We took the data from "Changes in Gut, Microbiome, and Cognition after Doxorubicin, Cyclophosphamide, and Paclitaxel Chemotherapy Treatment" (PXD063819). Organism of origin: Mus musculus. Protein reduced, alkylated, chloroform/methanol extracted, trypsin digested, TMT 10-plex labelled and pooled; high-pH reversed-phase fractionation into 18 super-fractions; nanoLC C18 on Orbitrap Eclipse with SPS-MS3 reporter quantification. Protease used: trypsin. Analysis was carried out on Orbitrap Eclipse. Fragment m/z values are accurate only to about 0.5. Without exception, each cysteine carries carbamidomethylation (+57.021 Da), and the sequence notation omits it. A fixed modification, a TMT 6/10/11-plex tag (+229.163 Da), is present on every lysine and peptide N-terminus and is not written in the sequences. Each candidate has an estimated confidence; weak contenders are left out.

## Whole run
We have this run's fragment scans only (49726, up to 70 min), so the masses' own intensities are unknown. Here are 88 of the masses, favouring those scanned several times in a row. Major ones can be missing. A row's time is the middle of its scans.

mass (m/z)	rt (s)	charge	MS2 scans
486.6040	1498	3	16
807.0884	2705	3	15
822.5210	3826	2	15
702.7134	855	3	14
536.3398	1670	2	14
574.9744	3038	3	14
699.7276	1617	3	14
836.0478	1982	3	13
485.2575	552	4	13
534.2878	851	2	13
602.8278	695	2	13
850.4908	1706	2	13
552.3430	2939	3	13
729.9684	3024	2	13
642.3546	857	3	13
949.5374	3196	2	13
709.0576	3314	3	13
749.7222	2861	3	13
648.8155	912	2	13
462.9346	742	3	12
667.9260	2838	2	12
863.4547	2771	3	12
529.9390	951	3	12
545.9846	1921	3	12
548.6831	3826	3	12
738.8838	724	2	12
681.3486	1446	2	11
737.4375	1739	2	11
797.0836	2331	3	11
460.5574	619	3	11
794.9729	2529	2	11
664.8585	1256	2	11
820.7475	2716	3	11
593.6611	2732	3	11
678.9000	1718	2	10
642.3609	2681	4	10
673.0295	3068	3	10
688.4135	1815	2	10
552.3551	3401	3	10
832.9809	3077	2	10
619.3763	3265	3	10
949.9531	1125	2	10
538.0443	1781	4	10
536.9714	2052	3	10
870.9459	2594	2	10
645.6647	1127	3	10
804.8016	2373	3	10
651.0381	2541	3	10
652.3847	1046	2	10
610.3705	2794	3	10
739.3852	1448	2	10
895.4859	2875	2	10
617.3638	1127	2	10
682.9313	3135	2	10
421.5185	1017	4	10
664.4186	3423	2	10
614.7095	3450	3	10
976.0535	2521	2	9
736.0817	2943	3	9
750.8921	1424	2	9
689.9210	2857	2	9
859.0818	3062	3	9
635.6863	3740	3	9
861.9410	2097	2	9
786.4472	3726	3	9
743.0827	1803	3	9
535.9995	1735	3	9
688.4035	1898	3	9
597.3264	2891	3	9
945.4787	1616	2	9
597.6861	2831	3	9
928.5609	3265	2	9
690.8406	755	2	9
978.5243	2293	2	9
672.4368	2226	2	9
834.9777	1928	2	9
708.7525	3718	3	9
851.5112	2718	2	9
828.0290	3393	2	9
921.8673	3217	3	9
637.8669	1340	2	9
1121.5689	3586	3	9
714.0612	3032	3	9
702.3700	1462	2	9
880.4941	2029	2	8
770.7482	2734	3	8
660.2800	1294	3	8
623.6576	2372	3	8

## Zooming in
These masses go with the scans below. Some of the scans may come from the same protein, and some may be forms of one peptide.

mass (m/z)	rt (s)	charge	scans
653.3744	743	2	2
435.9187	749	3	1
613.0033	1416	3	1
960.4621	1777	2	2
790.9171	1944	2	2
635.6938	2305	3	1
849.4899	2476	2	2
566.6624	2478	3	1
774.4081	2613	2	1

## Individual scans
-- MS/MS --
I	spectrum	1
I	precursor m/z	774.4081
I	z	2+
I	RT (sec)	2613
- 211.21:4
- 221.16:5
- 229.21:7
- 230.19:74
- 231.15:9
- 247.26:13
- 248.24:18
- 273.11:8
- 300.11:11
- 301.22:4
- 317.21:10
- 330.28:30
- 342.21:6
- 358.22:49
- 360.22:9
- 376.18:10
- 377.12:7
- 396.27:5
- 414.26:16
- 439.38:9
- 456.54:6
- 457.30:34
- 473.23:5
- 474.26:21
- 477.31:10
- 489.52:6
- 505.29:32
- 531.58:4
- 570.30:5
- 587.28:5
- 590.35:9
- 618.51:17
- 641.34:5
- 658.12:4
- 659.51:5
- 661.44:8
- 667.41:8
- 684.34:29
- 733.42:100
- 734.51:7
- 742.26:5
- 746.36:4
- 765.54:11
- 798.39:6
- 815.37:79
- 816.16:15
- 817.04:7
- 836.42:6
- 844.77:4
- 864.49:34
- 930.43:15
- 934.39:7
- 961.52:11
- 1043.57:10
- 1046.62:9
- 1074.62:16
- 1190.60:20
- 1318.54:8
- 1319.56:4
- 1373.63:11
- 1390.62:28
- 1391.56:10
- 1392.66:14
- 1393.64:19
Hits:
  QFIDMPLPSDR (prob. 99%)
From: Sucrase-isomaltase, intestinal (Mgam2-ps, A0A571BDS5)
Peak assignments: 273.11 y2-NH3; 330.28 a1; 358.22 b1; 360.22 y3-NH3; 474.26 y4; 477.31 a2; 505.29 b2; 570.30 y5-NH3; 587.28 y5; 590.35 a3; 618.51 b3; 667.41 y6-NH3; 684.34 y6; 733.42 b4; 734.51 b4 iso1; 765.54 prec-H2O 2+; 798.39 y7-NH3; 815.37 y7; 836.42 a5; 864.49 b5; 930.43 y8; 961.52 b6; 1043.57 y9; 1046.62 a7; 1074.62 b7; 1190.60 y10; 1373.63 b10

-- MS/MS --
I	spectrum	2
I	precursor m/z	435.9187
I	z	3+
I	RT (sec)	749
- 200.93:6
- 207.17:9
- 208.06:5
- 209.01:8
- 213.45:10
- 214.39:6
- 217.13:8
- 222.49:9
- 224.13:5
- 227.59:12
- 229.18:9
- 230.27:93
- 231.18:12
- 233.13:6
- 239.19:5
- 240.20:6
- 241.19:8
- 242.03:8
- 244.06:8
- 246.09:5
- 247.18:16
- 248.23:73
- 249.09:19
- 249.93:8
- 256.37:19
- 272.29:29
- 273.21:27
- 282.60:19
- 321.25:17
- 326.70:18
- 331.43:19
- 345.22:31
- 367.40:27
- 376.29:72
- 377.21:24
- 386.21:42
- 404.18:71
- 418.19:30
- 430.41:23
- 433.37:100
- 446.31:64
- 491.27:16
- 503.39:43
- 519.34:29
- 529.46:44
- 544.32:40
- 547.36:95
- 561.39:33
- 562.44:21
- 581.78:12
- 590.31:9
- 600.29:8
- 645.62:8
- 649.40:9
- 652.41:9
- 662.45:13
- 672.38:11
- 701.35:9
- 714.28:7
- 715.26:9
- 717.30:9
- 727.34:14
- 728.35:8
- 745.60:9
Hits:
  DTTPTQGK (prob. 99%)
From: Sucrase-isomaltase, intestinal (Mgam2-ps, A0A571BDS5)
Peak assignments: 345.22 b1; 376.29 y1; 377.21 y1 iso1; 418.19 a2; 433.37 y2; 446.31 b2; 519.34 a3; 547.36 b3; 561.39 y3; 662.45 y4

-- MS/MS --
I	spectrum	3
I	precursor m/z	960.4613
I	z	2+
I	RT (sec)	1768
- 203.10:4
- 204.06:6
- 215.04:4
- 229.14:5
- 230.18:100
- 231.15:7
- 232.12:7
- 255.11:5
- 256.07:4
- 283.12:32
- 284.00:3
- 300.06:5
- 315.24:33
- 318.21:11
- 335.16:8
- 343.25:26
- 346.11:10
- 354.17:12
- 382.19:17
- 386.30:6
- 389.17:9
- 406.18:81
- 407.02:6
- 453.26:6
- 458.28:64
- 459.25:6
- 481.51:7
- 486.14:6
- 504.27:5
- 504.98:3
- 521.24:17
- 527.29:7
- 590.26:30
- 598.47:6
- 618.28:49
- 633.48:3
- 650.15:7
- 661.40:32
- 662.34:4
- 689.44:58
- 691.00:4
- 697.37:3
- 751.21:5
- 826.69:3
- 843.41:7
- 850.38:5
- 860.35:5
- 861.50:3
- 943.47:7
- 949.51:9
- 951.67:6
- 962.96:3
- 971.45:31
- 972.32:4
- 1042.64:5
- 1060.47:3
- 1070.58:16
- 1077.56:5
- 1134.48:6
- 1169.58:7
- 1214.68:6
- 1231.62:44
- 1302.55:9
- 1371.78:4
Hits:
  IDCAPGQVVTEDACR (prob. 99%)
From: Sucrase-isomaltase, intestinal (Mgam2-ps, A0A571BDS5)
Peak assignments: 315.24 a1; 318.21 y2-NH3; 335.16 y2; 343.25 b1; 389.17 y3-NH3; 406.18 y3; 407.02 y3 iso1; 458.28 b2; 459.25 b2 iso1; 504.27 y4-NH3; 521.24 y4; 590.26 a3; 618.28 b3; 650.15 y5; 661.40 a4; 689.44 b4; 751.21 y6; 843.41 b6; 850.38 y7; 943.47 a7; 949.51 y8; 971.45 b7; 972.32 b7 iso1; 1042.64 a8; 1060.47 y9-NH3; 1070.58 b8; 1077.56 y9; 1134.48 y10; 1169.58 b9; 1231.62 y11; 1302.55 y12; 1371.78 a11

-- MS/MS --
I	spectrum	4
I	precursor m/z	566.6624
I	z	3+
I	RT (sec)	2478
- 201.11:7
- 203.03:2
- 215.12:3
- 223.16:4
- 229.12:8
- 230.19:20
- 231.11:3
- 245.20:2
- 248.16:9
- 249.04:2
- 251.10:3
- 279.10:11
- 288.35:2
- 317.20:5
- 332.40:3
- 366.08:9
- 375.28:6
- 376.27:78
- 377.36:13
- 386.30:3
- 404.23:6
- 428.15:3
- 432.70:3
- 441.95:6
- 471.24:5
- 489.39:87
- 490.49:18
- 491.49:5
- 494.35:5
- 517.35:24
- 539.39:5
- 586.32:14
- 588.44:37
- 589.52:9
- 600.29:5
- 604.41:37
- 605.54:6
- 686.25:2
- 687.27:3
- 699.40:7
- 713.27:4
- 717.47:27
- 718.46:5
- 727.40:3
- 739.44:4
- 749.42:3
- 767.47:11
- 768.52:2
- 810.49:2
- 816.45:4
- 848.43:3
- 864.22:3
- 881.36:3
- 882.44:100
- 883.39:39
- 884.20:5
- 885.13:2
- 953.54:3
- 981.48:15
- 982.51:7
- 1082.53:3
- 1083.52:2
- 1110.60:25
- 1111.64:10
Hits:
  SSLSYDVEVIK (prob. 99%)
From: Sucrase-isomaltase, intestinal (Mgam2-ps, A0A571BDS5)
Peak assignments: 317.20 b1; 376.27 y1; 377.36 y1 iso1; 386.30 b2-H2O; 404.23 b2; 432.70 b6-H2O 2+; 489.39 y2; 490.49 y2 iso1; 517.35 b3; 586.32 b4-H2O; 588.44 y3; 589.52 y3 iso1; 604.41 b4; 717.47 y4; 718.46 y4 iso1; 749.42 b5-H2O; 767.47 b5; 768.52 b5 iso1; 882.44 b6; 883.39 b6 iso1; 981.48 b7; 982.51 b7 iso1; 1110.60 b8; 1111.64 b8 iso1

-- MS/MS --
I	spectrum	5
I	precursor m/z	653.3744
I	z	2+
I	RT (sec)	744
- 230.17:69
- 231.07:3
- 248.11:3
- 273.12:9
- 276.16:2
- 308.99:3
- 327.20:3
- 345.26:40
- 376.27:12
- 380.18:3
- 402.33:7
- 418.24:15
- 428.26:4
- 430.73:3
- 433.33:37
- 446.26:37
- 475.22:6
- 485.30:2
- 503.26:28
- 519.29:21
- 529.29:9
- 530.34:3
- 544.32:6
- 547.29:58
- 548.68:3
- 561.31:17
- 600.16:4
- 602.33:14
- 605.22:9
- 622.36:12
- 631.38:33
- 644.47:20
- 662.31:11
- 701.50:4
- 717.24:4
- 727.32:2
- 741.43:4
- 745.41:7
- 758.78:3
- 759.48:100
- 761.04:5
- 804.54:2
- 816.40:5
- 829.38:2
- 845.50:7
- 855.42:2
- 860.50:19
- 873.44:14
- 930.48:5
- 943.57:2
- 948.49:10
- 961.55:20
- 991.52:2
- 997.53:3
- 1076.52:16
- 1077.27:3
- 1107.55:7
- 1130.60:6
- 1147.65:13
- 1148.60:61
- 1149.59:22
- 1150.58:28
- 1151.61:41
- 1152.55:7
The same neutral mass as scan 2, at another charge and at about the same time. The peaks in common include scan 2's b1, b2, b3, y1, y2, y3 and y4.
Hits:
  DTTPTQGK (prob. 99%)
From: Sucrase-isomaltase, intestinal (Mgam2-ps, A0A571BDS5)
Peak assignments: 345.26 b1; 376.27 y1; 380.18 y5 2+; 418.24 a2; 428.26 b2-H2O; 430.73 y6 2+; 433.33 y2; 446.26 b2; 519.29 a3; 529.29 b3-H2O; 530.34 b3-H2O iso1; 544.32 y3-NH3; 547.29 b3; 561.31 y3; 662.31 y4; 727.32 b5-H2O; 741.43 y5-H2O; 745.41 b5; 759.48 y5; 845.50 a6; 855.42 b6-H2O; 860.50 y6; 873.44 b6; 930.48 b7; 943.57 y7-H2O; 961.55 y7

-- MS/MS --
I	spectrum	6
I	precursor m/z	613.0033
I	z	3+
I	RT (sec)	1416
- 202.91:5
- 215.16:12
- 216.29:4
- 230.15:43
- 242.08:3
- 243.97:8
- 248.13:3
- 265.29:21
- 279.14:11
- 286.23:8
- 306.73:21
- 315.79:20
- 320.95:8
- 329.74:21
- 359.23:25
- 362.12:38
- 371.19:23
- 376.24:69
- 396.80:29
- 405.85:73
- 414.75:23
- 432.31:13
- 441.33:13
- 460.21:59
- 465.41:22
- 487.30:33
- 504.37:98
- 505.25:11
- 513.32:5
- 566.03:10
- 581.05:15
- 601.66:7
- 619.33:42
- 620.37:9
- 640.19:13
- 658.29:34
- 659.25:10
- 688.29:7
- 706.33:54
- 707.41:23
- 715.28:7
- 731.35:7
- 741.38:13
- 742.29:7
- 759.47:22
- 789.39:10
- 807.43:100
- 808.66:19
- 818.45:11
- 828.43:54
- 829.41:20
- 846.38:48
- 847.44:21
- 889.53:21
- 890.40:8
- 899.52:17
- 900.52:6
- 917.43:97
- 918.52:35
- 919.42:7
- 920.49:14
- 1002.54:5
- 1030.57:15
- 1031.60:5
Hits:
  ETPTTSAITSDQK (prob. 99%)
From: Protein FAM234B (Fam234b, Q8BYI8)
Peak assignments: 359.23 b1; 376.24 y1; 414.75 b6-H2O 2+; 432.31 a2; 460.21 b2; 487.30 y2-NH3 or y7-H2O 2+; 504.37 y2; 505.25 y2 iso1; 619.33 y3; 620.37 y3 iso1; 658.29 b4; 659.25 b4 iso1; 688.29 y4-H2O; 706.33 y4; 707.41 y4 iso1; 741.38 b5-H2O; 742.29 b5-H2O iso1; 759.47 b5; 789.39 y5-H2O; 807.43 y5; 828.43 b6-H2O; 829.41 b6-H2O iso1; 846.38 b6; 847.44 b6 iso1; 917.43 b7; 918.52 b7 iso1; 920.49 y6; 1030.57 b8; 1031.60 b8 iso1

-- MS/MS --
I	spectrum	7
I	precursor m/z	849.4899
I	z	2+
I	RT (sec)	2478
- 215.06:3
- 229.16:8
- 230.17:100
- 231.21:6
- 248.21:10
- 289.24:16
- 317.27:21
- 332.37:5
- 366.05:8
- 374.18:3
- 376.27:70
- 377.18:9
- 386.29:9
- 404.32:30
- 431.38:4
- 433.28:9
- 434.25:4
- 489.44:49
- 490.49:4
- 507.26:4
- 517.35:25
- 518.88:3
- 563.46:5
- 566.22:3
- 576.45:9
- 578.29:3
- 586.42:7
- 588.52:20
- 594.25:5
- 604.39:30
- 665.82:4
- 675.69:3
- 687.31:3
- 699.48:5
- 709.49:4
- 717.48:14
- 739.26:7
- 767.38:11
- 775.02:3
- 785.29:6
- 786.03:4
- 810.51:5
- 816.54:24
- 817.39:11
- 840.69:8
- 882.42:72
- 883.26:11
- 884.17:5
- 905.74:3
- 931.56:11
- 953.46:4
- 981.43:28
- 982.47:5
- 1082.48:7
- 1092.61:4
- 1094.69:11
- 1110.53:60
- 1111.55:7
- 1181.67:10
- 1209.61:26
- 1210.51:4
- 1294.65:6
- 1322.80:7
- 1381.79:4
Same neutral mass as scan 4, in a different charge state and at about the same time. Recurring here: scan 4's b4, b5, b6, b7, b8, y2, y3 and y4.
Hits:
  SSLSYDVEVIK (prob. 99%)
From: Sucrase-isomaltase, intestinal (Mgam2-ps, A0A571BDS5)
Peak assignments: 289.24 a1; 317.27 b1; 376.27 y1 or a2; 386.29 b2-H2O; 404.32 b2; 489.44 y2; 490.49 y2 iso1; 517.35 b3; 576.45 a4; 586.42 b4-H2O; 588.52 y3; 604.39 b4; 699.48 y4-H2O; 717.48 y4; 767.38 b5; 816.54 y5; 817.39 y5 iso1; 840.69 prec-H2O 2+; 882.42 b6; 883.26 b6 iso1; 931.56 y6; 953.46 a7; 981.43 b7; 982.47 b7 iso1; 1082.48 a8; 1092.61 b8-H2O; 1094.69 y7; 1110.53 b8; 1111.55 b8 iso1; 1181.67 y8; 1209.61 b9; 1210.51 b9 iso1; 1322.80 b10; 1381.79 y10

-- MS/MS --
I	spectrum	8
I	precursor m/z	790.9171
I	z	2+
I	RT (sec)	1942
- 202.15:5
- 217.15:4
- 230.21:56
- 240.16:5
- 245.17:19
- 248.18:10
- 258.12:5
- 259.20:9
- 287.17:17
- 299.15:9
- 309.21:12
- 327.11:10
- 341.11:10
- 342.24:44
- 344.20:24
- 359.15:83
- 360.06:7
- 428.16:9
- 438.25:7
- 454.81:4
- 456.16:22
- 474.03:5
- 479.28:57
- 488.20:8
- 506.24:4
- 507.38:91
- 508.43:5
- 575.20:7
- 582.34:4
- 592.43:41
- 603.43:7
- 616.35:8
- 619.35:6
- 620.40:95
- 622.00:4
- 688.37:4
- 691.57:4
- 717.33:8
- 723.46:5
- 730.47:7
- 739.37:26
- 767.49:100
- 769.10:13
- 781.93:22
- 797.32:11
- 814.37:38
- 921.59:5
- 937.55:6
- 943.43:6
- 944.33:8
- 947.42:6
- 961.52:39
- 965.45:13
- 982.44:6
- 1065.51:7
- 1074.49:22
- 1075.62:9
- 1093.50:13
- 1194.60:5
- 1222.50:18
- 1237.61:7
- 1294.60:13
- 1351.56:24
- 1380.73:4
Hits:
  GGYIFPTQEPSR (prob. 99%)
From: Sucrase-isomaltase, intestinal (Mgam2-ps, A0A571BDS5)
Peak assignments: 245.17 y2-NH3; 259.20 a1; 287.17 b1; 327.11 b2-NH3; 341.11 y3-H2O; 344.20 b2; 359.15 y3; 360.06 y3 iso1; 479.28 a3; 488.20 y4; 507.38 b3; 508.43 b3 iso1; 592.43 a4; 616.35 y5; 619.35 y10 2+; 620.40 b4; 717.33 y6; 739.37 a5; 767.49 b5; 781.93 prec-H2O 2+; 797.32 y7-NH3; 814.37 y7; 937.55 a7; 943.43 y8-H2O; 944.33 y8-NH3; 947.42 b7-H2O; 961.52 y8; 965.45 b7; 1065.51 a8; 1074.49 y9; 1075.62 y9 iso1; 1093.50 b8; 1194.60 a9; 1222.50 b9; 1237.61 y10; 1294.60 y11

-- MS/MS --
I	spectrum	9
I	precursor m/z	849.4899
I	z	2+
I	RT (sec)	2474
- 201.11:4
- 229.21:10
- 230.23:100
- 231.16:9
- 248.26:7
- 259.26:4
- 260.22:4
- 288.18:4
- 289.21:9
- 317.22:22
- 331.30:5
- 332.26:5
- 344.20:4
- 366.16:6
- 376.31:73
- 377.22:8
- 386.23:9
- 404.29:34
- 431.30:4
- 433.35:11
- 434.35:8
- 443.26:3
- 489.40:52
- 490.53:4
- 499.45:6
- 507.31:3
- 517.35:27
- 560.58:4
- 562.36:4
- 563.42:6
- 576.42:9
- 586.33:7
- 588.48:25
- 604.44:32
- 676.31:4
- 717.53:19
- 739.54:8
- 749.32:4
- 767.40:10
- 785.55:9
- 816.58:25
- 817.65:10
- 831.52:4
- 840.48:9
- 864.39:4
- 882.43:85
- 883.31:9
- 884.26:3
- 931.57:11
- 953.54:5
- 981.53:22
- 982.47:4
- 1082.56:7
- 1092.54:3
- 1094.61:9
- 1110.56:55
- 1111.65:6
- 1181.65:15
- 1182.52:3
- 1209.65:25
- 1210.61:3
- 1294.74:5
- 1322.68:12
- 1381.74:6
Same precursor as scan 7 and at about the same time. Shared peaks include that scan's y2, y3, y4, y5, y6, y7, y8 and y10.
Hits:
  SSLSYDVEVIK (prob. 99%)
From: Sucrase-isomaltase, intestinal (Mgam2-ps, A0A571BDS5)
Peak assignments: 289.21 a1; 317.22 b1; 376.31 y1 or a2; 386.23 b2-H2O; 404.29 b2; 489.40 y2; 490.53 y2 iso1; 499.45 b3-H2O; 517.35 b3; 576.42 a4; 586.33 b4-H2O; 588.48 y3; 604.44 b4; 717.53 y4; 767.40 b5; 816.58 y5; 817.65 y5 iso1; 840.48 prec-H2O 2+; 864.39 b6-H2O; 882.43 b6; 883.31 b6 iso1; 931.57 y6; 953.54 a7; 981.53 b7; 982.47 b7 iso1; 1082.56 a8; 1092.54 b8-H2O; 1094.61 y7; 1110.56 b8; 1111.65 b8 iso1; 1181.65 y8; 1182.52 y8 iso1; 1209.65 b9; 1210.61 b9 iso1; 1322.68 b10; 1381.74 y10

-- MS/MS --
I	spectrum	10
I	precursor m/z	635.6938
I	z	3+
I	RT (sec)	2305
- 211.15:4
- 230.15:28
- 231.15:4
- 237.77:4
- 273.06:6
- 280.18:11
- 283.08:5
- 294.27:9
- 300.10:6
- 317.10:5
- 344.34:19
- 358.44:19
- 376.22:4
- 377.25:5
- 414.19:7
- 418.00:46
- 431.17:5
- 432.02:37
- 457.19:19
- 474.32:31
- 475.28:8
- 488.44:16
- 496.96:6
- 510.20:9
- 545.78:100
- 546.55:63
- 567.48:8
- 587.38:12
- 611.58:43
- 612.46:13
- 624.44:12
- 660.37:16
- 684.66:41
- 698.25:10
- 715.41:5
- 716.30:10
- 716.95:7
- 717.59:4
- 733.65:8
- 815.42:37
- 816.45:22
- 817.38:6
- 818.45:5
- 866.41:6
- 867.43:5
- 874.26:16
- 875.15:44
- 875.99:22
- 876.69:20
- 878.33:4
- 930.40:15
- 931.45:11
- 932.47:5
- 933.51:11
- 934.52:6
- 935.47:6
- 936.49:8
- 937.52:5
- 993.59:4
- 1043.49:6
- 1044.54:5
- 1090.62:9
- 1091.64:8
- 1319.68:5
Against scan 1, the neutral mass is about 357.26 Da heavier. Recurring here: that scan's y4, y6, y7, y8 and y9. Moved by the same mass: scan 1's b1 to 715.41 (b2 here), b4 to 1090.62 (b5 here).
Hits:
  KQFIDMPLPSDR (prob. 99%)
From: Sucrase-isomaltase, intestinal (Mgam2-ps, A0A571BDS5)
Peak assignments: 237.77 y4 2+; 273.06 y2-NH3; 294.27 b1 2+ or y5 2+; 358.44 b2 2+; 377.25 y3; 432.02 b3 2+; 474.32 y4; 475.28 y4 iso1; 488.44 b4 2+; 545.78 b5 2+; 587.38 y5 or b1; 611.58 b6 2+; 684.66 y6; 715.41 b2; 716.30 b8 2+; 815.42 y7; 816.45 y7 iso1; 930.40 y8; 931.45 y8 iso1; 1043.49 y9; 1090.62 b5; 1091.64 b5 iso1

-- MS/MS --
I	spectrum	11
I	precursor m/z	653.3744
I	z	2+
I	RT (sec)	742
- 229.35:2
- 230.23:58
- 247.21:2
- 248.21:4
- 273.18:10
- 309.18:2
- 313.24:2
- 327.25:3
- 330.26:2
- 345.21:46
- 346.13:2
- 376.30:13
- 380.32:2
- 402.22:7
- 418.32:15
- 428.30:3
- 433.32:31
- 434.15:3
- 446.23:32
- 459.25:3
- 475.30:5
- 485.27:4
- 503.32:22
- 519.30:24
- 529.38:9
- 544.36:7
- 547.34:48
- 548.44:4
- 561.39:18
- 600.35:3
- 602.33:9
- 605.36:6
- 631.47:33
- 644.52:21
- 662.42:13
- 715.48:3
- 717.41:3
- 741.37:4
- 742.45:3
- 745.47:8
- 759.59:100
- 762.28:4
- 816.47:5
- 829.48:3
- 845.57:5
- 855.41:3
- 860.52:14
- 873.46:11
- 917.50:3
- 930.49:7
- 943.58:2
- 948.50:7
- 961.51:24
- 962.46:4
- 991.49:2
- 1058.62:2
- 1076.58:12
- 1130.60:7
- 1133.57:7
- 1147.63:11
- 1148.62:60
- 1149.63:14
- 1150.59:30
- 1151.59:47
Same precursor as scan 5 and at about the same time. Shared peaks include that scan's y1, y2, y3, y4, y5, y5 2+, y6 and y7.
Hits:
  DTTPTQGK (prob. 99%)
From: Sucrase-isomaltase, intestinal (Mgam2-ps, A0A571BDS5)
Peak assignments: 345.21 b1; 376.30 y1; 380.32 y5 2+; 418.32 a2; 428.30 b2-H2O; 433.32 y2; 434.15 y2 iso1; 446.23 b2; 519.30 a3; 529.38 b3-H2O; 544.36 y3-NH3; 547.34 b3; 548.44 b3 iso1; 561.39 y3; 644.52 prec-H2O 2+; 662.42 y4; 717.41 a5; 741.37 y5-H2O; 745.47 b5; 759.59 y5; 845.57 a6; 855.41 b6-H2O; 860.52 y6; 873.46 b6; 930.49 b7; 943.58 y7-H2O; 961.51 y7; 962.46 y7 iso1

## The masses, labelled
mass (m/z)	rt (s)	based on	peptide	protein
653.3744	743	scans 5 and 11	DTTPTQGK	Mgam2-ps
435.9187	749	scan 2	DTTPTQGK	Mgam2-ps
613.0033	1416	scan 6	ETPTTSAITSDQK	Fam234b
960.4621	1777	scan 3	IDCAPGQVVTEDACR	Mgam2-ps
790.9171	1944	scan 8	GGYIFPTQEPSR	Mgam2-ps
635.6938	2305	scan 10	KQFIDMPLPSDR	Mgam2-ps
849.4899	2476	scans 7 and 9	SSLSYDVEVIK	Mgam2-ps
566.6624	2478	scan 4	SSLSYDVEVIK	Mgam2-ps
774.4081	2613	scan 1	QFIDMPLPSDR	Mgam2-ps

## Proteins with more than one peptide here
- Scans 1, 2, 3, 4, 5, 7, 8, 9, 10 and 11: 6 peptides of Sucrase-isomaltase, intestinal (Mgam2-ps, A0A571BDS5). These scans cover residues 51-65, 165-175, 243-250, 750-761 and 768-779 of its 2379 residues.